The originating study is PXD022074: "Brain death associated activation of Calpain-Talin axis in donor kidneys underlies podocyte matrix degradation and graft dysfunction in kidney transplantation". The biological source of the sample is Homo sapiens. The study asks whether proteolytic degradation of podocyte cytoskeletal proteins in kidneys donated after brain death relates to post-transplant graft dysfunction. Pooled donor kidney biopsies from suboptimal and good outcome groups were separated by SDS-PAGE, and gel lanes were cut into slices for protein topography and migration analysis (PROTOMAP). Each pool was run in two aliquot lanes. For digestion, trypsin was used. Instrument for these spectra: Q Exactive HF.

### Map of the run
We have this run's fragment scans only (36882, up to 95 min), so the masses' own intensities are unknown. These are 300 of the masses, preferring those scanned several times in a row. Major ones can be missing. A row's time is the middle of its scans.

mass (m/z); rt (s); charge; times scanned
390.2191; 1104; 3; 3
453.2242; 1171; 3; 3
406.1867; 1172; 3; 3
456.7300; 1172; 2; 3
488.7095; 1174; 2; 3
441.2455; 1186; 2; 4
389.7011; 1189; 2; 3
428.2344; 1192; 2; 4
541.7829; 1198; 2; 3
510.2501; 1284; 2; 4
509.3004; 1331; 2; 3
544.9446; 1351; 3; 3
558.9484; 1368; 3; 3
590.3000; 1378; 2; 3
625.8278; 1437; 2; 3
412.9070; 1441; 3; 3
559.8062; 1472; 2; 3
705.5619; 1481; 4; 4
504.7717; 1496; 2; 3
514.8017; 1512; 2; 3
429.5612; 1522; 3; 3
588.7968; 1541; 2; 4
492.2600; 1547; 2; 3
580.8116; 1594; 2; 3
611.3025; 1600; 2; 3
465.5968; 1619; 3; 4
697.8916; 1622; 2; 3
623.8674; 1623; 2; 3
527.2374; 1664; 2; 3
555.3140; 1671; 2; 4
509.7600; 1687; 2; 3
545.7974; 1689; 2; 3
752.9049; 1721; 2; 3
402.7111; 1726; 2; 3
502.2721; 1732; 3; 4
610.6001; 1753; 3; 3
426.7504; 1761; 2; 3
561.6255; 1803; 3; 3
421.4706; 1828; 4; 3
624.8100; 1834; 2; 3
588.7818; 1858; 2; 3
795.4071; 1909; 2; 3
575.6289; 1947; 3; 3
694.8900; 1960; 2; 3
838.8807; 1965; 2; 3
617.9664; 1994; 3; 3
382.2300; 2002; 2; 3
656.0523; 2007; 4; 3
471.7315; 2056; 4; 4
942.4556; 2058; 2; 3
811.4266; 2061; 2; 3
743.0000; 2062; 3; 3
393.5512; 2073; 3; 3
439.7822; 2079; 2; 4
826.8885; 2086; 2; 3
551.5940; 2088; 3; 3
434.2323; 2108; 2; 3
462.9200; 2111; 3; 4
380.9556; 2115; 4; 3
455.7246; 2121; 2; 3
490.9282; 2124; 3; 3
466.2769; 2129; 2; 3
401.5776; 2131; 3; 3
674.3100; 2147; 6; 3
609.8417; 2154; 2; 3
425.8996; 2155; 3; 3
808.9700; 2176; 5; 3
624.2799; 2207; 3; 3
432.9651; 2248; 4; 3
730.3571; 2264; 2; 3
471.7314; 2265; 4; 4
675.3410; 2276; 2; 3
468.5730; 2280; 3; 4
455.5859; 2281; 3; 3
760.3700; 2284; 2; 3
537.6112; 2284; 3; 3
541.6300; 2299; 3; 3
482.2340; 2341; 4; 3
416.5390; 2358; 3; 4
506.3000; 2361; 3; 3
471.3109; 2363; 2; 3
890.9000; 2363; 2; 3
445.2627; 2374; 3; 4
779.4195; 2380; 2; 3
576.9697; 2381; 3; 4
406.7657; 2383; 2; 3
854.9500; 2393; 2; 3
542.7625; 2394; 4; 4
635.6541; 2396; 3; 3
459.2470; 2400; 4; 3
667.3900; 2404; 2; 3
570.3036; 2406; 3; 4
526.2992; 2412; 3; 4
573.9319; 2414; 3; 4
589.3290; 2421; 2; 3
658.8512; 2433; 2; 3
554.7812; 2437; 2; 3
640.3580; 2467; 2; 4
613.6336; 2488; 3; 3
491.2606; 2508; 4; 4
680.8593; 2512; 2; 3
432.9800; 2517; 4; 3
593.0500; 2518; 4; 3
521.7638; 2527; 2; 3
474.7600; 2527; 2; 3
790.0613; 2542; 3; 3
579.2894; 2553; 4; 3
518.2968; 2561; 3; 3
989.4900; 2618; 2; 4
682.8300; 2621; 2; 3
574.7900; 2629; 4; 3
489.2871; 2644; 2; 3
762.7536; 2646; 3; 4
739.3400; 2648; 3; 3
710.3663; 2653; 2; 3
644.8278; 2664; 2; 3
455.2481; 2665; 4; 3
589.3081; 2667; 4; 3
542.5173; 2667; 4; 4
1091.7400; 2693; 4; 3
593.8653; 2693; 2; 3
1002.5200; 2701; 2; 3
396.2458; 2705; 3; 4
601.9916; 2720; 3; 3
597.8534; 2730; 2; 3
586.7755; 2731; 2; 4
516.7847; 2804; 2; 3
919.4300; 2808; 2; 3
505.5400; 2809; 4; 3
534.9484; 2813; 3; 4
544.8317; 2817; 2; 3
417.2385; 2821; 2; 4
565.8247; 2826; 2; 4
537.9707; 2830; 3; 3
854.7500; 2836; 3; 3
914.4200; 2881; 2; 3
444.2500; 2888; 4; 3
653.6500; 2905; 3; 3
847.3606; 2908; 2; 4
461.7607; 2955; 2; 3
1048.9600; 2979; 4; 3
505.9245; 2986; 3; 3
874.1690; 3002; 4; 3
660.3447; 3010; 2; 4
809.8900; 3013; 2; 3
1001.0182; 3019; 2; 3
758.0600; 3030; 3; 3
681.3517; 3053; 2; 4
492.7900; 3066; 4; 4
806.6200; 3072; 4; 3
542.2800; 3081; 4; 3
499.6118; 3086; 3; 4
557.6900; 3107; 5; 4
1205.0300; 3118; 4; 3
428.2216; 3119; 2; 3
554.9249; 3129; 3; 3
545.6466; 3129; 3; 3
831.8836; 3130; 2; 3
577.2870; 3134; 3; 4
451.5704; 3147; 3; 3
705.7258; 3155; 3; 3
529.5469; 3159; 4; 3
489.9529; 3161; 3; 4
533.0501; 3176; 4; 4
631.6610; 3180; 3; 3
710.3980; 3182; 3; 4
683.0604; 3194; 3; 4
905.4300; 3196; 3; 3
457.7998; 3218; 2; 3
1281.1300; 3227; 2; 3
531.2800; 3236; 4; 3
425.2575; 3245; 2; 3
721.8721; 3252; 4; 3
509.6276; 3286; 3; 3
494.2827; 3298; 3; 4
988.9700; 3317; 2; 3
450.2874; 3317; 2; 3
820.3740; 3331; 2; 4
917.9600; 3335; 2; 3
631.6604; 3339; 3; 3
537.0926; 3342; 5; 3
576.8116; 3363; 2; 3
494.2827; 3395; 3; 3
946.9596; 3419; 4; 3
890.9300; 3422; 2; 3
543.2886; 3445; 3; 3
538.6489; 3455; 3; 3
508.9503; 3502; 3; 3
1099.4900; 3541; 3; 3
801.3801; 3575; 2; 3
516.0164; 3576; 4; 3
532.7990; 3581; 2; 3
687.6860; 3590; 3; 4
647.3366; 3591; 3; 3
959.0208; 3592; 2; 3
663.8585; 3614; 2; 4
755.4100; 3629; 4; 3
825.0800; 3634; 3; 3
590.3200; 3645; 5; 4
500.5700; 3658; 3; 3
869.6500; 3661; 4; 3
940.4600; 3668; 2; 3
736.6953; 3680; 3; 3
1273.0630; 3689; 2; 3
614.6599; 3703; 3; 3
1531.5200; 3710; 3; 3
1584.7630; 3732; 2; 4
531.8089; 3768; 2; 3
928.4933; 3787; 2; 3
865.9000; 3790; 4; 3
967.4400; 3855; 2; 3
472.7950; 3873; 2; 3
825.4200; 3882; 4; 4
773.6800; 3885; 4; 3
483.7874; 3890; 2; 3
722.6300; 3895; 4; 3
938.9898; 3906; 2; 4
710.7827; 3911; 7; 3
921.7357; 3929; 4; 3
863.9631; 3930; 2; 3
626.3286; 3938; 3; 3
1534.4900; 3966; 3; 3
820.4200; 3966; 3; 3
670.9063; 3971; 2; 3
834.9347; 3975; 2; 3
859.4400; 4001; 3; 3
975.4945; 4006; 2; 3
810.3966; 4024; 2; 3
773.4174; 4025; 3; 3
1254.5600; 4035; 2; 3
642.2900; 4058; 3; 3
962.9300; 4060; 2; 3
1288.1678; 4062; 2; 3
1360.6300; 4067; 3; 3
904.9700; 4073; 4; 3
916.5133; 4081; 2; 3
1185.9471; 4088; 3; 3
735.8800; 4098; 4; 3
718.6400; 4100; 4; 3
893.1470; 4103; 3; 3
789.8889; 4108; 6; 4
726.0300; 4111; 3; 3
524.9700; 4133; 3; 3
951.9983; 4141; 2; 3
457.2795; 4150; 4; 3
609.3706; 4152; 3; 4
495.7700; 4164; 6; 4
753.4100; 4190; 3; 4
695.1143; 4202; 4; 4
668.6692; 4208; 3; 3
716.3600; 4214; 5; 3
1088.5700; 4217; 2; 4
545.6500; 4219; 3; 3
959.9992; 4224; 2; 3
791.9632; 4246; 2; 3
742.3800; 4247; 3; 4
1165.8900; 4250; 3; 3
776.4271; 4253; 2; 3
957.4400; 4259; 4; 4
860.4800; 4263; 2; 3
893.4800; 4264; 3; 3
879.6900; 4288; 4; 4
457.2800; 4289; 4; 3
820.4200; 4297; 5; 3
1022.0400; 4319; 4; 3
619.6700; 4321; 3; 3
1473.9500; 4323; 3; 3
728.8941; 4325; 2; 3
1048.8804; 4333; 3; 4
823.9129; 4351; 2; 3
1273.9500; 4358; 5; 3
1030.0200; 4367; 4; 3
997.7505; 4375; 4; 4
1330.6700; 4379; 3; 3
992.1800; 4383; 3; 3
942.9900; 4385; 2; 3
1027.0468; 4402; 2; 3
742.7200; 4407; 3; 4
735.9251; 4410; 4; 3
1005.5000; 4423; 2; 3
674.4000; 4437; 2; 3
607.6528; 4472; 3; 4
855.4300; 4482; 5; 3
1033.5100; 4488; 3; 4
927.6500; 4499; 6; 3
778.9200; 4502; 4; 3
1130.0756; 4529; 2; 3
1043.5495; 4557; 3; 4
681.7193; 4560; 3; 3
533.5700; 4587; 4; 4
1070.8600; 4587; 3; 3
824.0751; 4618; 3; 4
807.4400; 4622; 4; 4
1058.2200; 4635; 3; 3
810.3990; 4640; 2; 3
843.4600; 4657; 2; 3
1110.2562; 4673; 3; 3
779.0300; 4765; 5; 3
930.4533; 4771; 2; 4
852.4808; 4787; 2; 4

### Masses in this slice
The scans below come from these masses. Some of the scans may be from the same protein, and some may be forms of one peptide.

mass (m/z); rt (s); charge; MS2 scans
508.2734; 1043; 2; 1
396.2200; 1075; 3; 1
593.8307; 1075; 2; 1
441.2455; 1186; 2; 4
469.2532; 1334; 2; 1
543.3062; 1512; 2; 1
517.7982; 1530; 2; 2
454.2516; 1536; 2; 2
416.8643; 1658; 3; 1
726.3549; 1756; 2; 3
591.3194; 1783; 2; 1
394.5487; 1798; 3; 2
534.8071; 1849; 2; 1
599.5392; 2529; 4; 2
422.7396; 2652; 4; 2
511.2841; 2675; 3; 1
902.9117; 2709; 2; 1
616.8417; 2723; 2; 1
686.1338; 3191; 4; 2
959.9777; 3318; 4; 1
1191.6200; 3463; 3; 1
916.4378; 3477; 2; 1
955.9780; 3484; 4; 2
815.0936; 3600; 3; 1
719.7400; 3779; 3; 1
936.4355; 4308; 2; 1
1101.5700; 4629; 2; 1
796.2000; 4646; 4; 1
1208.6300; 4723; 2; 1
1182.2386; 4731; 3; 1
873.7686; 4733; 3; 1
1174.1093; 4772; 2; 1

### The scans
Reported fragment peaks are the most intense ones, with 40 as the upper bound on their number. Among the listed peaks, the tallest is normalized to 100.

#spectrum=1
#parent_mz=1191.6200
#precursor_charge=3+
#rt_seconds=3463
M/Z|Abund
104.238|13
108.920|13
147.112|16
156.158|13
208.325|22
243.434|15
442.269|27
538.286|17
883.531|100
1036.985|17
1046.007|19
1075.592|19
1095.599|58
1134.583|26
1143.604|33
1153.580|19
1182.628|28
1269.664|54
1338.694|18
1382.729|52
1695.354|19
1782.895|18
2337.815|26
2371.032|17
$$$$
Fragment ions:
* 147.112 = y1
* 883.531 = y8
* 442.269 = y8++
* 1095.599 = y10
* 1182.628 = y11
* 1269.664 = y12
* 1382.729 = y13
* 1143.604 = y22++
* 1153.580 = y33+++
* 1046.007 = b20++
* 1036.985 = b20-H2O++
Proposed sequence: IGPSEVENALM(+15.99)EHPAVVETAVISSPDPVRGEVVK at M+1
Conf.: toss-up, 55%
From: Acyl-coenzyme A synthetase ACSM2A, mitochondrial (ACSM2A, Q08AH3), if the peptide is right

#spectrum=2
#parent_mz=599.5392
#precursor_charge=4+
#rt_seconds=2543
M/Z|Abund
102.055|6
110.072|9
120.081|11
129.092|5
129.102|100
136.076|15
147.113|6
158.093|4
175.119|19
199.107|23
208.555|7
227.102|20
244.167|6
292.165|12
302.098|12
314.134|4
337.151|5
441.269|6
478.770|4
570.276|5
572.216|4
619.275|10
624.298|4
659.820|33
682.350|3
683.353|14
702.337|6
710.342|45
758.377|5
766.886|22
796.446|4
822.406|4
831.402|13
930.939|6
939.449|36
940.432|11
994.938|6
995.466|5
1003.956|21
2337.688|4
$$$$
Fragment ions:
* 175.119 = y1
* 619.275 = y4
* 624.298 = y9++
* 659.820 = y10++
* 710.342 = y11++
* 766.886 = y12++
* 831.402 = y13++
* 939.449 = y15++
* 1003.956 = y16++
* 292.165 = b2
* 158.093 = y1-NH3
* 758.377 = y12-NH3++
* 822.406 = y13-H2O++
* 930.939 = y15-NH3++
* 199.107 = int PE-CO
* 227.102 = int PE
* 314.134 = int PES
* 572.216 = int PESEE
* 102.055 = imm. E
* 110.072 = imm. H
* 120.081 = imm. F
* 136.076 = imm. Y
Proposed sequence: YKPESEELTAERITEFC(+57.02)HR
Conf.: near certain, 99%
From: Protein disulfide-isomerase (P4HB, P07237)

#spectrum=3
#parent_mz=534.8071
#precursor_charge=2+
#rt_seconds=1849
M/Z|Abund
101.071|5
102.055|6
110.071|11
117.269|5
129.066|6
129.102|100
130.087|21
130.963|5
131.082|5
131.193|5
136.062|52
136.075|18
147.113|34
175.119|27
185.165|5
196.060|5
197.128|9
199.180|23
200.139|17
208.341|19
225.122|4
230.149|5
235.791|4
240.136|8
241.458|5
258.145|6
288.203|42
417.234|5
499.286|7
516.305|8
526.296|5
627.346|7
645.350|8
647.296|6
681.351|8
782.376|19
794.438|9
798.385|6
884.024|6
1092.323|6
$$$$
Fragment ions:
* 147.113 = y1
* 516.305 = y4
* 645.350 = y5
* 225.122 = b2
* 681.351 = b6
* 794.438 = b7
* 129.102 = y1-H2O
* 130.087 = y1-NH3
* 258.145 = y2-NH3
* 499.286 = y4-NH3
* 627.346 = y5-H2O
* 197.128 = a2
* 526.296 = precursor-NH3++
* 101.071 = imm. Q
* 102.055 = imm. E
Proposed sequence: (-17.03)-QLAKEQLQK
Conf.: near certain, 99%
From: Plasmalemma vesicle-associated protein (PLVAP, Q9BX97)

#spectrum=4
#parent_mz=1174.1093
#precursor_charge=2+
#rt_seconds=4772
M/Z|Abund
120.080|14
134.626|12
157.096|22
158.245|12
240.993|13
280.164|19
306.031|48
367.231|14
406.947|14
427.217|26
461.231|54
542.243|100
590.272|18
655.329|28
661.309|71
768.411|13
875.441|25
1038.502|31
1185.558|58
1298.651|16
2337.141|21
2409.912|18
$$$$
Fragment ions:
* 461.231 = y4
* 590.272 = y5
* 661.309 = y6
* 875.441 = y8
* 1038.502 = y9
* 1185.558 = y10
* 1298.651 = y11
* 427.217 = int PSLE
* 542.243 = int PSLED
* 120.080 = imm. F
Proposed sequence: (-17.03)-QGLLPSLEDLLFYTIAEGQEK
Conf.: very likely, 90%
From: Glutaminase kidney isoform, mitochondrial (GLS, O94925)

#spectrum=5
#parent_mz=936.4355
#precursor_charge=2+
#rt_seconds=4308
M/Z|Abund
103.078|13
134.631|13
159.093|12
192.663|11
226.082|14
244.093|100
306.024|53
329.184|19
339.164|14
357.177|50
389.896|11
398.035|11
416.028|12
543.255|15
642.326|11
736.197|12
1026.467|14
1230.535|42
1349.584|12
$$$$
Fragment ions:
* 1230.535 = y11
* 244.093 = b2
* 357.177 = b3
* 543.255 = b4
* 642.326 = b5
* 226.082 = b2-H2O
* 339.164 = b3-H2O
* 329.184 = a3
* 159.093 = imm. W
Proposed sequence: (+42.01)-SNIWVAGDAAC(+57.02)FYDIK
Conf.: toss-up, 40%
From: Apoptosis-inducing factor 1, mitochondrial (AIFM1, O95831), if the peptide is right

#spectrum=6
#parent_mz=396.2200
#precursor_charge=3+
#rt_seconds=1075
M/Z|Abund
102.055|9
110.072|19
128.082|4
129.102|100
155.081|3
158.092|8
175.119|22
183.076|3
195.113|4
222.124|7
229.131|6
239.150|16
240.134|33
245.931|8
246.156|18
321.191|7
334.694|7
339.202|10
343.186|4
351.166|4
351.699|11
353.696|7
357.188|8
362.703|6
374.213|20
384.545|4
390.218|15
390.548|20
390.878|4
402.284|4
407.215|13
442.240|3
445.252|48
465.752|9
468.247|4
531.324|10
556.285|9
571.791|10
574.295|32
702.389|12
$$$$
Fragment ions:
* 175.119 = y1
* 246.156 = y2
* 374.213 = y3
* 445.252 = y4
* 574.295 = y5
* 702.389 = y6
* 351.699 = y6++
* 465.752 = y8++
* 158.092 = y1-NH3
* 229.131 = y2-NH3
* 357.188 = y3-NH3
* 556.285 = y5-H2O
* 343.186 = y6-NH3++
* 407.215 = y7-H2O++
* 239.150 = b2-H2O
* 240.134 = b2-NH3
* 339.202 = b3-NH3
* 468.247 = b4-NH3
* 362.703 = b6-H2O++
* 390.218 = precursor-H2O+++
* 390.548 = precursor-NH3+++
* 102.055 = imm. E
Proposed sequence: QKVEKEAQAR
Conf.: very likely, 90%
From: Plasmalemma vesicle-associated protein (PLVAP, Q9BX97)

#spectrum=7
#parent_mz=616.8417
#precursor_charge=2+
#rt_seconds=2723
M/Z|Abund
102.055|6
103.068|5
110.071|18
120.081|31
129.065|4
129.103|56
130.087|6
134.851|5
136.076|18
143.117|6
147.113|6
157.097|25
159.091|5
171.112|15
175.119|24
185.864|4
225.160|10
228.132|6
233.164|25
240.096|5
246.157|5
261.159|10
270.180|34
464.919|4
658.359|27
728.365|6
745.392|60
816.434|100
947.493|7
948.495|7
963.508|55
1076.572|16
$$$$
Fragment ions:
* 175.119 = y1
* 246.157 = y2
* 658.359 = y6
* 745.392 = y7
* 816.434 = y8
* 963.508 = y9
* 1076.572 = y10
* 157.097 = b2
* 270.180 = b3
* 728.365 = y7-NH3
* 129.103 = a2
* 228.132 = int NL
* 233.164 = int LF-CO
* 261.159 = int LF
* 120.081 = imm. F
Proposed sequence: GVLFASGQNLAR
Conf.: near certain, 99%
From: Cytosol aminopeptidase (LAP3, P28838)

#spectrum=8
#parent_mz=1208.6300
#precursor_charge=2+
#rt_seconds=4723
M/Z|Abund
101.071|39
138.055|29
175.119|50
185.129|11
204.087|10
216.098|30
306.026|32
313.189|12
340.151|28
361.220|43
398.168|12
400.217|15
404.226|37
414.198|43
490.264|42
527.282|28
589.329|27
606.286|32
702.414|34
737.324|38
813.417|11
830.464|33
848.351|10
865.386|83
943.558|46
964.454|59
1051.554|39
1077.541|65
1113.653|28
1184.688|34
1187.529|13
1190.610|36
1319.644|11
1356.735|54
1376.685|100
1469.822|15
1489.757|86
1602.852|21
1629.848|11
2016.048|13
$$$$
Fragment ions:
* 175.119 = y1
* 404.226 = y3
* 606.286 = y5
* 737.324 = y6
* 865.386 = y7
* 964.454 = y8
* 1077.541 = y9
* 1190.610 = y10
* 1376.685 = y12
* 1489.757 = y13
* 1602.852 = y14
* 2016.048 = y18
* 185.129 = b2
* 313.189 = b3
* 400.217 = b4
* 813.417 = b8
* 848.351 = y7-NH3
* 216.098 = int QS
* 414.198 = int QSPT
* 527.282 = int PTSQI
* 101.071 = imm. Q
Proposed sequence: ALQSPTSQILGEILVQMSDTQR at M+1
Conf.: near certain, 99%
From: BAR/IMD domain-containing adapter protein 2-like 2 (BAIAP2L2, Q6UXY1)

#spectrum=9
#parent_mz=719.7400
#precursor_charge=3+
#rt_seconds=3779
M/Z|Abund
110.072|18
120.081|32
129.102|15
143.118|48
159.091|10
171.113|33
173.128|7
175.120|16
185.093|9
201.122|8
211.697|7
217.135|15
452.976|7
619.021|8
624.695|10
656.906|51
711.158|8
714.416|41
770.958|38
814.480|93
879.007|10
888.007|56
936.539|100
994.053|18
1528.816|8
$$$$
Fragment ions:
* 175.120 = y1
* 656.906 = y12++
* 714.416 = y13++
* 770.958 = y14++
* 814.480 = y15++
* 888.007 = y16++
* 936.539 = y17++
* 624.695 = y17+++
* 994.053 = y18++
* 171.113 = b2
* 879.007 = y16-H2O++
* 143.118 = a2
* 173.128 = int SL-CO
* 201.122 = int SL
* 120.081 = imm. F
Proposed sequence: GIDPFSLDALSKEGIVALRR
Conf.: very likely, 90%
From: T-complex protein 1 subunit zeta (CCT6A, P40227)

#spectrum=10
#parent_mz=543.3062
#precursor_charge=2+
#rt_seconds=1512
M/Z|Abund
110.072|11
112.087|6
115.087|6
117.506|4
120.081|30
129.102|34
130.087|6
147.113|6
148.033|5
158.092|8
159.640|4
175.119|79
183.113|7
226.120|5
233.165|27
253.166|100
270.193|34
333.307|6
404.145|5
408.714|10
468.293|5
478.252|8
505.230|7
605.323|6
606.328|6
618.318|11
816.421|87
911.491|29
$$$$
Fragment ions:
* 175.119 = y1
* 618.318 = y5
* 816.421 = y7
* 408.714 = y7++
* 270.193 = b2
* 468.293 = b4
* 911.491 = b8
* 158.092 = y1-NH3
* 478.252 = y8-NH3++
* 253.166 = b2-NH3
* 112.087 = imm. R-NH3
Proposed sequence: LRPTITNDR
Conf.: near certain, 98%
From: BAR/IMD domain-containing adapter protein 2-like 2 (BAIAP2L2, Q6UXY1)

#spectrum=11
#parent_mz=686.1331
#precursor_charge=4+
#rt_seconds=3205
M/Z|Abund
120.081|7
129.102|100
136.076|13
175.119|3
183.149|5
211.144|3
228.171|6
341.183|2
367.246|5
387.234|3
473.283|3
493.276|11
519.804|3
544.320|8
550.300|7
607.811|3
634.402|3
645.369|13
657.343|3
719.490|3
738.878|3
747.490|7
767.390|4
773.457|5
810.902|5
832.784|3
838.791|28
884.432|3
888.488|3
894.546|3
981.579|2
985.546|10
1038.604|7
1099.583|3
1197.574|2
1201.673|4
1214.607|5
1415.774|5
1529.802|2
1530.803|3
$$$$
Fragment ions:
* 175.119 = y1
* 473.283 = y4
* 544.320 = y5
* 645.369 = y6
* 773.457 = y7
* 387.234 = y7++
* 888.488 = y8
* 985.546 = y9
* 493.276 = y9++
* 1099.583 = y10
* 550.300 = y10++
* 1214.607 = y11
* 607.811 = y11++
* 657.343 = y12++
* 738.878 = y13++
* 767.390 = y14++
* 810.902 = y15++
* 884.432 = y16++
* 838.791 = y23+++
* 228.171 = b2
* 1197.574 = y11-NH3
* 211.144 = b2-NH3
* 341.183 = int PDK
* 367.246 = int PIR
* 634.402 = int PIRPIG
* 120.081 = imm. F
* 136.076 = imm. Y
Proposed sequence: VKPIRPIGIFSGYVDNPDKTAANIR
Conf.: near certain, 99%
From: Acyl-coenzyme A synthetase ACSM2A, mitochondrial (ACSM2A, Q08AH3)

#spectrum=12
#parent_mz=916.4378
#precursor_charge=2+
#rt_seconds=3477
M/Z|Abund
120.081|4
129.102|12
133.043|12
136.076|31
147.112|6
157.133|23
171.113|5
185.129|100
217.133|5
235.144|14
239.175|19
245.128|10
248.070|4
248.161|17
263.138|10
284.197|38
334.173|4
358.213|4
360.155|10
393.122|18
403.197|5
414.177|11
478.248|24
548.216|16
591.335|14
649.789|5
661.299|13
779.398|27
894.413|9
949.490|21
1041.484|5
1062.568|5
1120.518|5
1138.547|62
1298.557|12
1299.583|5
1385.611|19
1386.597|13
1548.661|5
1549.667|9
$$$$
Fragment ions:
* 147.112 = y1
* 248.161 = y2
* 478.248 = y4
* 591.335 = y5
* 779.398 = y7
* 894.413 = y8
* 1041.484 = y9
* 1138.547 = y10
* 1298.557 = y11
* 649.789 = y11++
* 1385.611 = y12
* 1548.661 = y13
* 185.129 = b2
* 284.197 = b3
* 129.102 = y1-H2O
* 1120.518 = y10-H2O
* 157.133 = a2
* 171.113 = int AV
* 217.133 = int PF-CO
* 235.144 = int VY-CO
* 245.128 = int PF
* 248.070 = int SC(+57.02)
* 263.138 = int VY
* 334.173 = int AVY
* 360.155 = int PFD
* 403.197 = int GMIT
* 548.216 = int PFDGM
* 661.299 = int PFDGMI
* 120.081 = imm. F
* 133.043 = imm. C(cam)
* 136.076 = imm. Y
* 1549.667 = y13 isotope
Proposed sequence: IAVYSC(+57.02)PFDGMITETK
Conf.: near certain, 99%
From: T-complex protein 1 subunit theta (CCT8, P50990)

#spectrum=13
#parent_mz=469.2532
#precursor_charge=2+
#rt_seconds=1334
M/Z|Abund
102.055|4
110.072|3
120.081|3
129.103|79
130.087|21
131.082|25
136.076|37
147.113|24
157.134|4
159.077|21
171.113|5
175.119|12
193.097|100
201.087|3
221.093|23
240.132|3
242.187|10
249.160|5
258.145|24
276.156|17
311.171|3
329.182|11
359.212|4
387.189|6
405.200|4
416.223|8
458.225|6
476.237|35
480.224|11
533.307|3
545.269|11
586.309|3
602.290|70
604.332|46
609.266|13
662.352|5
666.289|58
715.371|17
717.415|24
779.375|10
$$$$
Fragment ions:
* 147.113 = y1
* 276.156 = y2
* 405.200 = y3
* 476.237 = y4
* 604.332 = y5
* 717.415 = y6
* 359.212 = y6++
* 221.093 = b2
* 533.307 = b5
* 662.352 = b6
* 129.103 = y1-H2O
* 130.087 = y1-NH3
* 258.145 = y2-H2O
* 387.189 = y3-H2O
* 458.225 = y4-H2O
* 193.097 = a2
* 201.087 = int AE
* 242.187 = int IK
* 311.171 = int KAE-H2O
* 329.182 = int KAE
* 102.055 = imm. E
* 136.076 = imm. Y
Proposed sequence: GYIKAEEK
Conf.: near certain, 99%
From: Sorting nexin-27 (SNX27, Q96L92)

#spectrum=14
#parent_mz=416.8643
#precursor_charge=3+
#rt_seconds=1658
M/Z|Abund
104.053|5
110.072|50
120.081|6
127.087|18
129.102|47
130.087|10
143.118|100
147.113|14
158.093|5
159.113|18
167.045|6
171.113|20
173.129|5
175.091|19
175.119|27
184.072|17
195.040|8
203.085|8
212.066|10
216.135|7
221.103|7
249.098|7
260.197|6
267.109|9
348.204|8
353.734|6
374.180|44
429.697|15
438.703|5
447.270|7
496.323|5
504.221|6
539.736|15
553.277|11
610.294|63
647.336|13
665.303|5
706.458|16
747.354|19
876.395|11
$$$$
Fragment ions:
* 175.119 = y1
* 553.277 = y5
* 610.294 = y6
* 747.354 = y7
* 374.180 = y7++
* 876.395 = y8
* 438.703 = y8++
* 504.221 = y9++
* 539.736 = y10++
* 171.113 = b2
* 158.093 = y1-NH3
* 429.697 = y8-H2O++
* 143.118 = a2
* 175.091 = int AM-CO
* 203.085 = int AM
* 249.098 = int EH-H2O
* 267.109 = int EH
* 104.053 = imm. M
* 110.072 = imm. H
Proposed sequence: GLAMEHGGSYAR
Conf.: near certain, 99%
From: Plasmalemma vesicle-associated protein (PLVAP, Q9BX97)

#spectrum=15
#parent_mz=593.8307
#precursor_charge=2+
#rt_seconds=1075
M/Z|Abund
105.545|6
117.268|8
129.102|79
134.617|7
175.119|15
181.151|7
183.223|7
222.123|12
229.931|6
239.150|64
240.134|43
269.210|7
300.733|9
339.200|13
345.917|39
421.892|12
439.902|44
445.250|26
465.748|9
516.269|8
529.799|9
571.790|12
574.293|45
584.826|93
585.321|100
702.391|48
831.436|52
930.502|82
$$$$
Same neutral mass as scan 6, in a different charge state and at about the same time. Recurring here: scan 6's y1, y4, y5, y6 and y8++.
Fragment ions:
* 175.119 = y1
* 445.250 = y4
* 574.293 = y5
* 702.391 = y6
* 831.436 = y7
* 930.502 = y8
* 465.748 = y8++
* 529.799 = y9++
* 239.150 = b2-H2O
* 240.134 = b2-NH3
* 339.200 = b3-NH3
* 584.826 = precursor-H2O++
* 585.321 = precursor-NH3++
Proposed sequence: QKVEKEAQAR
Conf.: near certain, 99%
From: Plasmalemma vesicle-associated protein (PLVAP, Q9BX97)

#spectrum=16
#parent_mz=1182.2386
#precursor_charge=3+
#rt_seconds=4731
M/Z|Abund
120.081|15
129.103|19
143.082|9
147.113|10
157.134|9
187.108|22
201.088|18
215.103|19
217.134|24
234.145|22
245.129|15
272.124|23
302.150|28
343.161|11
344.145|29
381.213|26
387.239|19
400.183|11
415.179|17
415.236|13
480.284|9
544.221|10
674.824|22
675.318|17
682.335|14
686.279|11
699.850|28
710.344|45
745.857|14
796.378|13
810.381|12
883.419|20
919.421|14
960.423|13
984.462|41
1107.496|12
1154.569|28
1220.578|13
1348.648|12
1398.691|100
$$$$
Fragment ions:
* 147.113 = y1
* 234.145 = y2
* 381.213 = y3
* 480.284 = y4
* 682.335 = y6
* 796.378 = y7
* 883.419 = y8
* 984.462 = y9
* 1154.569 = y11
* 1398.691 = y13
* 699.850 = y13++
* 215.103 = b2
* 344.145 = b3
* 960.423 = b9
* 1107.496 = b10
* 1220.578 = b11
* 1348.648 = b12
* 674.824 = b12++
* 710.344 = b13++
* 745.857 = b14++
* 810.381 = b15++
* 129.103 = y1-H2O
* 187.108 = a2
* 143.082 = int AA
* 201.088 = int AE
* 217.134 = int PF-CO
* 245.129 = int PF
* 272.124 = int AAE
* 302.150 = int PFG
* 343.161 = int AAEA
* 400.183 = int QAAE
* 415.179 = int AIDD
* 415.236 = int IPFG
* 120.081 = imm. F
Proposed sequence: DVESDSAKQFLQAAEAIDDIPFGITSNSDVFSK
Conf.: near certain, 99%
From: Protein disulfide-isomerase (P4HB, P07237)

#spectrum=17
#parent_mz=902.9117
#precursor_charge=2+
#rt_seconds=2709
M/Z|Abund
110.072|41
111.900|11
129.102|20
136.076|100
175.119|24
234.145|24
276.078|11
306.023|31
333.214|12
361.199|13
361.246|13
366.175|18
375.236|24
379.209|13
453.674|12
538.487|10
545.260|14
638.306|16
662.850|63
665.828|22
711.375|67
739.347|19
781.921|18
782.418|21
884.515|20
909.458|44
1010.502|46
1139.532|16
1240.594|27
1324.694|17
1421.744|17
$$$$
Fragment ions:
* 234.145 = y2
* 333.214 = y3
* 638.306 = y5
* 739.347 = y6
* 909.458 = y8
* 1010.502 = y9
* 1240.594 = y11
* 129.102 = y1-H2O
* 136.076 = imm. Y
Proposed sequence: ESYGQTETGLTC(+71.04)MVSK
Conf.: likely, 75%
From: Acyl-coenzyme A synthetase ACSM2A, mitochondrial (ACSM2A, Q08AH3), if the peptide is right

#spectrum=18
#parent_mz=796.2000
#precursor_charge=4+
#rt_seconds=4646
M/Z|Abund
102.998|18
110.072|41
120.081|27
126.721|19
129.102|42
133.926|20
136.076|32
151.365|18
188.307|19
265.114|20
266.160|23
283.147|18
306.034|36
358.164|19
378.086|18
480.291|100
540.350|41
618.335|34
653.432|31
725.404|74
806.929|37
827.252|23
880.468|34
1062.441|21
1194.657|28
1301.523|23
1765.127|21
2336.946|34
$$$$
Fragment ions:
* 480.291 = y4
* 618.335 = y11++
* 725.404 = y13++
* 806.929 = y14++
* 880.468 = y15++
* 540.350 = b5
* 653.432 = b6
* 1194.657 = b11
* 129.102 = y1-H2O
* 266.160 = y2-H2O
* 110.072 = imm. H
* 120.081 = imm. F
* 136.076 = imm. Y
Proposed sequence: IKQGLLPSLEDLLFYTIAEGQEKIPVHK at M+2
Conf.: very likely, 90%
From: Glutaminase kidney isoform, mitochondrial (GLS, O94925)

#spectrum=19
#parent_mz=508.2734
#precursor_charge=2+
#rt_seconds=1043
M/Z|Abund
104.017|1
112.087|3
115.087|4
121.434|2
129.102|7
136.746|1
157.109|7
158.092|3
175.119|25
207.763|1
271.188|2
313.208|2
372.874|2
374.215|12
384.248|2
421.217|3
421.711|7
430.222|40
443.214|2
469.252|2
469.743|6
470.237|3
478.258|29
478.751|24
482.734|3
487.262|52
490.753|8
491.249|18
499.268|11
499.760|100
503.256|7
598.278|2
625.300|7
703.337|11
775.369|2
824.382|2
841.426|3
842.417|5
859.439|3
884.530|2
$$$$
Fragment ions:
* 175.119 = y1
* 374.215 = y3
* 503.256 = y4
* 703.337 = y6
* 859.439 = y7
* 430.222 = y7++
* 313.208 = b2
* 384.248 = b3
* 841.426 = b7
* 421.217 = b7++
* 157.109 = y1-H2O
* 158.092 = y1-NH3
* 842.417 = y7-NH3
* 421.711 = y7-NH3++
* 625.300 = b5-NH3
* 499.268 = precursor-H2O++
* 499.760 = precursor-NH3++
* 112.087 = imm. R-NH3
Proposed sequence: RRAEEAQR
Conf.: near certain, 99%
From: Drebrin-like protein (DBNL, Q9UJU6)

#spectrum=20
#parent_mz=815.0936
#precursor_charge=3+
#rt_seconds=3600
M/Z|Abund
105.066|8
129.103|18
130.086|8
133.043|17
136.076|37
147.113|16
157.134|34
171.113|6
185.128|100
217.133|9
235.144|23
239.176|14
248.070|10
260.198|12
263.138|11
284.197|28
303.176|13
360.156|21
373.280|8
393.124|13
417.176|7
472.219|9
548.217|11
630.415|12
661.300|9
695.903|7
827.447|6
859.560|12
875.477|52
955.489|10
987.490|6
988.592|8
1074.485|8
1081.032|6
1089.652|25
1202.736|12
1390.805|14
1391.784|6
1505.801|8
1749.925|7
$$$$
Relative to scan 12, the neutral mass is about 611.40 Da heavier. Shared peaks include scan 12's b2, b3 and y1. Moved by the same mass: that scan's y2 to 859.560 (y8 here), y4 to 1089.652 (y10 here), y5 to 1202.736 (y11 here), y7 to 1390.805 (y13 here), y10 to 1749.925 (y16 here).
Fragment ions:
* 147.113 = y1
* 260.198 = y2
* 373.280 = y3
* 630.415 = y6
* 859.560 = y8
* 988.592 = y9
* 1089.652 = y10
* 1202.736 = y11
* 1390.805 = y13
* 695.903 = y13++
* 1749.925 = y16
* 875.477 = y16++
* 955.489 = y17++
* 185.128 = b2
* 284.197 = b3
* 129.103 = y1-H2O
* 130.086 = y1-NH3
* 157.134 = a2
* 171.113 = int AV
* 235.144 = int VY-CO
* 248.070 = int SC(+57.02)
* 263.138 = int VY
* 360.156 = int PFD
* 417.176 = int PFDG
* 548.217 = int PFDGM
* 661.300 = int PFDGMI
* 133.043 = imm. C(cam)
* 136.076 = imm. Y
Proposed sequence: IAVYSC(+57.02)PFDGMITETKGTVLIK
Conf.: near certain, 99%
From: T-complex protein 1 subunit theta (CCT8, P50990)

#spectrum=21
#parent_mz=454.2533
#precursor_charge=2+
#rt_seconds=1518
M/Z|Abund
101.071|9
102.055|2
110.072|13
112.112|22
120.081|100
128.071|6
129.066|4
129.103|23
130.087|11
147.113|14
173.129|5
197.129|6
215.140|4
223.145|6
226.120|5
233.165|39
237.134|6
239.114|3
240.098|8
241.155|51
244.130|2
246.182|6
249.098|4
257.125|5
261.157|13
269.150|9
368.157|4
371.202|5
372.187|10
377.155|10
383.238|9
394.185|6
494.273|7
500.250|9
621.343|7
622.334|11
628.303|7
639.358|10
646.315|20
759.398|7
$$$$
Fragment ions:
* 147.113 = y1
* 246.182 = y2
* 383.238 = y3
* 639.358 = y5
* 269.150 = b2
* 129.103 = y1-H2O
* 130.087 = y1-NH3
* 494.273 = y4-NH3
* 622.334 = y5-NH3
* 128.071 = a1
* 241.155 = a2
* 394.185 = int QQH
* 101.071 = imm. Q
* 102.055 = imm. E
* 110.072 = imm. H
Proposed sequence: (+26.02)-ELQQHVK
Conf.: likely, 80%
From: Acyl-coenzyme A synthetase ACSM2A, mitochondrial (ACSM2A, Q08AH3) (or a close relative), if the peptide is right

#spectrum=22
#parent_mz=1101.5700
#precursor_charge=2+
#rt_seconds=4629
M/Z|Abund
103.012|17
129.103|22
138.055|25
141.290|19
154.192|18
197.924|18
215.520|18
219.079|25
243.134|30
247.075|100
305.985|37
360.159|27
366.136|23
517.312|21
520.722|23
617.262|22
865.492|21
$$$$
Fragment ions:
* 517.312 = y4
* 865.492 = y7
* 247.075 = b2
* 360.159 = b3
* 617.262 = b6
* 129.103 = y1-H2O
* 219.079 = a2
* 243.134 = int LE
Proposed sequence: DMLEAGILDTYLGKYWAIK at M+2
Conf.: very likely, 90%
From: T-complex protein 1 subunit theta (CCT8, P50990)

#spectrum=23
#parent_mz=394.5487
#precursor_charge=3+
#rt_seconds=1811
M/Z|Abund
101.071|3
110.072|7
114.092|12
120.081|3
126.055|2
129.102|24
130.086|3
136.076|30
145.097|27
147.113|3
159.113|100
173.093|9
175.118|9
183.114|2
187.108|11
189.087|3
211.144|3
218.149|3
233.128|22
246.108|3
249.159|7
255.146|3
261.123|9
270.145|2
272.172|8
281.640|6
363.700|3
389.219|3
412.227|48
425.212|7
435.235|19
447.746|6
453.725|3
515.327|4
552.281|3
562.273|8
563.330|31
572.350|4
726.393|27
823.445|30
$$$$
Fragment ions:
* 175.118 = y1
* 272.172 = y2
* 435.235 = y3
* 563.330 = y4
* 726.393 = y5
* 363.700 = y5++
* 823.445 = y6
* 412.227 = y6++
* 447.746 = y7++
* 187.108 = b2
* 255.146 = y2-NH3
* 270.145 = b3-H2O
* 159.113 = a2
* 145.097 = int TA-CO
* 173.093 = int TA
* 233.128 = int PY-CO
* 261.123 = int PY
* 389.219 = int PYK
* 552.281 = int PYKY
* 136.076 = imm. Y
Proposed sequence: SVTAPYKYPR
Conf.: near certain, 99%
From: Acyl-coenzyme A synthetase ACSM2A, mitochondrial (ACSM2A, Q08AH3) (or a close relative)

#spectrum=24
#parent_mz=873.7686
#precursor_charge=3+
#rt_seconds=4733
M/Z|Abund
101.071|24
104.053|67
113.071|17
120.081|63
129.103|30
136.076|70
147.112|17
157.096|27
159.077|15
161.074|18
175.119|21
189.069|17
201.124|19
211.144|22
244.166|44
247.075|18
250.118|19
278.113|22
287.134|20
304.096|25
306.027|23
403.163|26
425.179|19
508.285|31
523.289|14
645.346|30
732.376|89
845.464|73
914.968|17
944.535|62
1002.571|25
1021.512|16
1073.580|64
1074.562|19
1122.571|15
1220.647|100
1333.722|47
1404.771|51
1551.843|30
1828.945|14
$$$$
Fragment ions:
* 175.119 = y1
* 508.285 = y4
* 645.346 = y5
* 732.376 = y6
* 845.464 = y7
* 944.535 = y8
* 1073.580 = y9
* 1220.647 = y10
* 1333.722 = y11
* 1404.771 = y12
* 1551.843 = y13
* 1828.945 = y15
* 914.968 = y15++
* 157.096 = b2
* 403.163 = b4
* 129.103 = a2
* 161.074 = int GM-CO
* 189.069 = int GM
* 201.124 = int TV
* 247.075 = int MD
* 250.118 = int NY-CO
* 278.113 = int NY
* 304.096 = int GMD
* 425.179 = int NYF
* 104.053 = imm. M
* 120.081 = imm. F
* 136.076 = imm. Y
Proposed sequence: VGMDSTTVNYFALFEVISHSFVR
Conf.: near certain, 99%
From: Sorting nexin-27 (SNX27, Q96L92)

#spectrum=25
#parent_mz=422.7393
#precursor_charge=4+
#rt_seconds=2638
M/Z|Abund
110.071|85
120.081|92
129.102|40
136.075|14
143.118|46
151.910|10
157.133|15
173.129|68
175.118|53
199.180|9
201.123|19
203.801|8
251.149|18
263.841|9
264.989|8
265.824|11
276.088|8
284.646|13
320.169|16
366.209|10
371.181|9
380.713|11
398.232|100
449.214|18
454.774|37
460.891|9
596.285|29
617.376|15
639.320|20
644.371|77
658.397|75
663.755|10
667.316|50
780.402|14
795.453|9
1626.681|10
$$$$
Fragment ions:
* 175.118 = y1
* 658.397 = y5
* 795.453 = y6
* 398.232 = y6++
* 265.824 = y6+++
* 454.774 = y7++
* 320.169 = b2
* 449.214 = b3
* 596.285 = b4
* 667.316 = b5
* 780.402 = b6
* 639.320 = a5
* 251.149 = int LH
* 110.071 = imm. H
* 120.081 = imm. F
* 136.075 = imm. Y
Proposed sequence: YREFAILHQNLKR
Conf.: near certain, 99%
From: Sorting nexin-27 (SNX27, Q96L92)

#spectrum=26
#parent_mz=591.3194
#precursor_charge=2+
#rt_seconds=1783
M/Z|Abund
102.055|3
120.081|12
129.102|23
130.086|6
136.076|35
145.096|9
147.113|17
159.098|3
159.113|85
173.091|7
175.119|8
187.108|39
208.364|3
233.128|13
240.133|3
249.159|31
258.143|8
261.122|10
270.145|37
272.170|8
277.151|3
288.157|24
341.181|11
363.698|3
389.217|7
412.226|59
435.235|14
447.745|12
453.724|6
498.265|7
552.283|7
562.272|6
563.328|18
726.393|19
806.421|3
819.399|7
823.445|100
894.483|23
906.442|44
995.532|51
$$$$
Same neutral mass as scan 23, in a different charge state and at about the same time. Shared peaks include scan 23's y2, y3, y4, y5, y5++, y6, y6++ and y7++.
Fragment ions:
* 175.119 = y1
* 272.170 = y2
* 435.235 = y3
* 563.328 = y4
* 726.393 = y5
* 363.698 = y5++
* 823.445 = y6
* 412.226 = y6++
* 894.483 = y7
* 447.745 = y7++
* 995.532 = y8
* 498.265 = y8++
* 187.108 = b2
* 288.157 = b3
* 806.421 = y6-NH3
* 270.145 = b3-H2O
* 341.181 = b4-H2O
* 159.113 = a2
* 145.096 = int TA-CO
* 173.091 = int TA
* 233.128 = int PY-CO
* 261.122 = int PY
* 389.217 = int PYK
* 552.283 = int PYKY
* 136.076 = imm. Y
Proposed sequence: SVTAPYKYPR
Conf.: near certain, 99%
From: Acyl-coenzyme A synthetase ACSM2A, mitochondrial (ACSM2A, Q08AH3) (or a close relative)

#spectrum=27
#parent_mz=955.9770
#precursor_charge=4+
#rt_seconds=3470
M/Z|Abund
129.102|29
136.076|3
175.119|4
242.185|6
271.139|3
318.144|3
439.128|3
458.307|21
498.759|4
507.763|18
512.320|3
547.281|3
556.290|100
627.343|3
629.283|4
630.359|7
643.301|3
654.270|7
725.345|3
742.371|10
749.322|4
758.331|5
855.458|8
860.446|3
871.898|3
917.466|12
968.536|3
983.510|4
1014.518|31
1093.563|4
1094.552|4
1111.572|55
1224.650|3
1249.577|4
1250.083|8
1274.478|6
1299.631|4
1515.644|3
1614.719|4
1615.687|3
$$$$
Fragment ions:
* 175.119 = y1
* 458.307 = y4
* 630.359 = y6
* 860.446 = y8
* 917.466 = y9
* 1014.518 = y10
* 507.763 = y10++
* 1111.572 = y11
* 556.290 = y11++
* 1224.650 = y12
* 983.510 = y19++
* 242.185 = b2
* 1515.644 = b14
* 758.331 = b14++
* 1614.719 = b15
* 871.898 = b16++
* 1249.577 = b23++
* 742.371 = y7-NH3
* 498.759 = y10-H2O++
* 1093.563 = y11-H2O
* 1094.552 = y11-NH3
* 547.281 = y11-H2O++
* 749.322 = b14-H2O++
* 271.139 = int GNV
* 318.144 = int PGY
* 439.128 = int C(+57.02)YD
* 136.076 = imm. Y
* 1250.083 = b23++ isotope
Proposed sequence: IKPGYMGTAASC(+57.02)YDVQIIDDKGNVLPPGTEGDIGIR
Conf.: very likely, 90%
From: Acyl-coenzyme A synthetase ACSM2A, mitochondrial (ACSM2A, Q08AH3)

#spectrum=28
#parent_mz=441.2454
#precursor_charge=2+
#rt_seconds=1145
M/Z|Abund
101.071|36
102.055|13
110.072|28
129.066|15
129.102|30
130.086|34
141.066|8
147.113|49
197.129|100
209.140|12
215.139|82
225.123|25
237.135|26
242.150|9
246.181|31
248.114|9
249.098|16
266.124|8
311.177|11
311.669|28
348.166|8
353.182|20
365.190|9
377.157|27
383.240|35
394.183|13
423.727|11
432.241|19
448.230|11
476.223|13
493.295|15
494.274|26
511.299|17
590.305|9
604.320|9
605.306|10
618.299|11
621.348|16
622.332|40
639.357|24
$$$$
Fragment ions:
* 147.113 = y1
* 246.181 = y2
* 383.240 = y3
* 511.299 = y4
* 639.357 = y5
* 129.102 = y1-H2O
* 130.086 = y1-NH3
* 494.274 = y4-NH3
* 622.332 = y5-NH3
* 311.669 = y5-NH3++
* 225.123 = b2-H2O
* 353.182 = b3-H2O
* 618.299 = b5-H2O
* 102.055 = a1
* 215.139 = a2
* 432.241 = precursor-H2O++
* 209.140 = int HV-CO
* 237.135 = int HV
* 242.150 = int LQ
* 266.124 = int QH
* 394.183 = int QQH
* 101.071 = imm. Q
* 110.072 = imm. H
Proposed sequence: ELQQHVK
Conf.: near certain, 99%
From: Acyl-coenzyme A synthetase ACSM2A, mitochondrial (ACSM2A, Q08AH3) (or a close relative)

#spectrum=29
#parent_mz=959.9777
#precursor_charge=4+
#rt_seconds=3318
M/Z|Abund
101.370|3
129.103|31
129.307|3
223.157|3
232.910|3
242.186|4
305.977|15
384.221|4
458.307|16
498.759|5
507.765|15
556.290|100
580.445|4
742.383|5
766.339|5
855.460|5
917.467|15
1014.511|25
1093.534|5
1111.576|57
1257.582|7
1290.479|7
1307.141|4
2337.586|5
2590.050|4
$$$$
Compared with scan 27, the neutral mass is about 16.00 Da heavier. Shared peaks include that scan's b2, y4, y9, y10, y10++, y11 and y11++. Shifted by that mass, divided by the ion's charge: scan 27's b14++ to 766.339, b23++ to 1257.582.
Fragment ions:
* 458.307 = y4
* 917.467 = y9
* 1014.511 = y10
* 507.765 = y10++
* 1111.576 = y11
* 556.290 = y11++
* 242.186 = b2
* 1093.534 = b11
* 766.339 = b14++
* 1257.582 = b23++
* 498.759 = y10-H2O++
* 384.221 = int GNVL
Proposed sequence: IKPGYM(+15.99)GTAASC(+57.02)YDVQIIDDKGNVLPPGTEGDIGIR
Conf.: very likely, 90%
From: Acyl-coenzyme A synthetase ACSM2A, mitochondrial (ACSM2A, Q08AH3)

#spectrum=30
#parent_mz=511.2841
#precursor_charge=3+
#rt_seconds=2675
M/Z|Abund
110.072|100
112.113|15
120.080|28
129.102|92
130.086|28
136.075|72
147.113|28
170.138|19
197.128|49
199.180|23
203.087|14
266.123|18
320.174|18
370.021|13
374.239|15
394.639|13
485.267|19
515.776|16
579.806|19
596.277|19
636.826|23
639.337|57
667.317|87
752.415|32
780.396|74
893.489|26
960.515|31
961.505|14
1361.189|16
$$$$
Relative to scan 25, the neutral mass is about 156.10 Da lighter. Shared peaks include scan 25's b2, b4, b5 and b6.
Fragment ions:
* 147.113 = y1
* 374.239 = y3
* 320.174 = b2
* 596.277 = b4
* 667.317 = b5
* 780.396 = b6
* 893.489 = b7
* 515.776 = b8++
* 579.806 = b9++
* 636.826 = b10++
* 129.102 = y1-H2O
* 130.086 = y1-NH3
* 485.267 = y4-NH3
* 266.123 = int HQ
* 110.072 = imm. H
* 120.080 = imm. F
* 136.075 = imm. Y
Proposed sequence: YREFAILHQNLK
Conf.: near certain, 99%
From: Sorting nexin-27 (SNX27, Q96L92)

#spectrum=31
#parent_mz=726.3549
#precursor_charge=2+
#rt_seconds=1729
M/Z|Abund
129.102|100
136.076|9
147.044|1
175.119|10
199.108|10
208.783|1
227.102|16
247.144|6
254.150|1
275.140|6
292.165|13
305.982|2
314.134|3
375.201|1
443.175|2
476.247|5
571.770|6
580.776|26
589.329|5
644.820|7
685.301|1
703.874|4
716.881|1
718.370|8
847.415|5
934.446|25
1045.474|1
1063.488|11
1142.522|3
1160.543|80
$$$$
Fragment ions:
* 175.119 = y1
* 375.201 = y3
* 476.247 = y4
* 589.329 = y5
* 718.370 = y6
* 847.415 = y7
* 934.446 = y8
* 1063.488 = y9
* 1160.543 = y10
* 580.776 = y10++
* 644.820 = y11++
* 292.165 = b2
* 1045.474 = y9-H2O
* 1142.522 = y10-H2O
* 571.770 = y10-H2O++
* 275.140 = b2-NH3
* 199.108 = int PE-CO
* 227.102 = int PE
* 314.134 = int PES
* 443.175 = int PESE
* 685.301 = int PESEEL
* 136.076 = imm. Y
Proposed sequence: YKPESEELTAER
Conf.: near certain, 99%
From: Protein disulfide-isomerase (P4HB, P07237)

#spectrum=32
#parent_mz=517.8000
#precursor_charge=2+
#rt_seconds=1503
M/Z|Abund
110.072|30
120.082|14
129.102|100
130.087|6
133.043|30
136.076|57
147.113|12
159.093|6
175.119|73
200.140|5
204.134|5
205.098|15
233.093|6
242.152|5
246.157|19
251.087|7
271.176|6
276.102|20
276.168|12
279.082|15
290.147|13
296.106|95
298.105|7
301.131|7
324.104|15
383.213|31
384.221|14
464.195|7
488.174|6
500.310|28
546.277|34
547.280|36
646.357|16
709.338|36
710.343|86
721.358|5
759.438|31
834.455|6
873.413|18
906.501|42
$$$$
Fragment ions:
* 147.113 = y1
* 646.357 = y5
* 759.438 = y6
* 906.501 = y7
* 276.168 = b2
* 129.102 = y1-H2O
* 130.087 = y1-NH3
* 120.082 = imm. F
Proposed sequence: KFIEDRVK
Conf.: very likely, 90%
From: T-complex protein 1 subunit zeta (CCT6A, P40227)

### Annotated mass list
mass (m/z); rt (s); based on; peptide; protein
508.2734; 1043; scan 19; RRAEEAQR; DBNL
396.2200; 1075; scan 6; QKVEKEAQAR; PLVAP
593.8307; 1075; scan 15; QKVEKEAQAR; PLVAP
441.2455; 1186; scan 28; ELQQHVK; ACSM2A (or a close relative)
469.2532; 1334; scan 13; GYIKAEEK; SNX27
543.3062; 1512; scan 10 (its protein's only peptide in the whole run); LRPTITNDR; BAIAP2L2 (rests on one peptide)
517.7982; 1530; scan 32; KFIEDRVK; CCT6A
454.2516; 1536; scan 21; (+26.02)-ELQQHVK (uncertain); ACSM2A (or a close relative), if the peptide is right
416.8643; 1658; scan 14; GLAMEHGGSYAR; PLVAP
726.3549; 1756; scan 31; YKPESEELTAER; P4HB
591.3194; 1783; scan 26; SVTAPYKYPR; ACSM2A (or a close relative)
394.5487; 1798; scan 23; SVTAPYKYPR; ACSM2A (or a close relative)
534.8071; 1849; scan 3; (-17.03)-QLAKEQLQK; PLVAP
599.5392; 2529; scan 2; YKPESEELTAERITEFC(+57.02)HR; P4HB
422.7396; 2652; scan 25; YREFAILHQNLKR; SNX27
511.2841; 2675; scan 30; YREFAILHQNLK; SNX27
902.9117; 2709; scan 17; ESYGQTETGLTC(+71.04)MVSK (uncertain); ACSM2A, if the peptide is right
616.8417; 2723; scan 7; GVLFASGQNLAR; LAP3
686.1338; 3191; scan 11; VKPIRPIGIFSGYVDNPDKTAANIR; ACSM2A
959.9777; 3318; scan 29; IKPGYM(+15.99)GTAASC(+57.02)YDVQIIDDKGNVLPPGTEGDIGIR; ACSM2A
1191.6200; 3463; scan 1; IGPSEVENALM(+15.99)EHPAVVETAVISSPDPVRGEVVK at M+1 (uncertain); ACSM2A, if the peptide is right
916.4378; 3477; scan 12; IAVYSC(+57.02)PFDGMITETK; CCT8
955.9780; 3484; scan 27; IKPGYMGTAASC(+57.02)YDVQIIDDKGNVLPPGTEGDIGIR; ACSM2A
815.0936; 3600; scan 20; IAVYSC(+57.02)PFDGMITETKGTVLIK; CCT8
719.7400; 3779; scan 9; GIDPFSLDALSKEGIVALRR; CCT6A
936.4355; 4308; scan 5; (+42.01)-SNIWVAGDAAC(+57.02)FYDIK (only a guess); AIFM1, if the peptide is right
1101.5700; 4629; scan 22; DMLEAGILDTYLGKYWAIK at M+2; CCT8
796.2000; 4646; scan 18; IKQGLLPSLEDLLFYTIAEGQEKIPVHK at M+2; GLS
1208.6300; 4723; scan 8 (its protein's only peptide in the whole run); ALQSPTSQILGEILVQMSDTQR at M+1; BAIAP2L2 (rests on one peptide)
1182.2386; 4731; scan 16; DVESDSAKQFLQAAEAIDDIPFGITSNSDVFSK; P4HB
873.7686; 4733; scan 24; VGMDSTTVNYFALFEVISHSFVR; SNX27
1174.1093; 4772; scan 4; (-17.03)-QGLLPSLEDLLFYTIAEGQEK; GLS

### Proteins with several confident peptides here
- Scans 2, 16 and 31: 3 peptides of Protein disulfide-isomerase (P4HB, P07237). These scans cover residues 163-195 and 327-345 of its 508 residues.
- Scans 3, 6, 14 and 15: 3 peptides of Plasmalemma vesicle-associated protein (PLVAP, Q9BX97). These scans cover residues 2-13, 212-220 and 323-332 of its 442 residues.
- Scans 4 and 18: 2 peptides of Glutaminase kidney isoform, mitochondrial (GLS, O94925). These scans cover residues 131-158 of its 669 residues.
- Scans 8 and 10: 2 peptides of BAR/IMD domain-containing adapter protein 2-like 2 (BAIAP2L2, Q6UXY1). These scans cover residues 62-83 and 515-523 of its 529 residues.
- Scans 9 and 32: 2 peptides of T-complex protein 1 subunit zeta (CCT6A, P40227). These scans cover residues 265-272 and 296-315 of its 531 residues.
- Scans 11, 23, 26, 27, 28 and 29: 4 peptides of Acyl-coenzyme A synthetase ACSM2A, mitochondrial (ACSM2A, Q08AH3). These scans cover residues 378-438 and 526-542 of its 577 residues. 2 of the peptides could also come from a close relative. Scans 1, 17 and 21 may belong here too.
- Scans 12, 20 and 22: 3 peptides of T-complex protein 1 subunit theta (CCT8, P50990). These scans cover residues 239-260 and 491-509 of its 548 residues.
- Scans 13, 24, 25 and 30: 4 peptides of Sorting nexin-27 (SNX27, Q96L92). These scans cover residues 197-209, 308-330 and 391-398 of its 541 residues.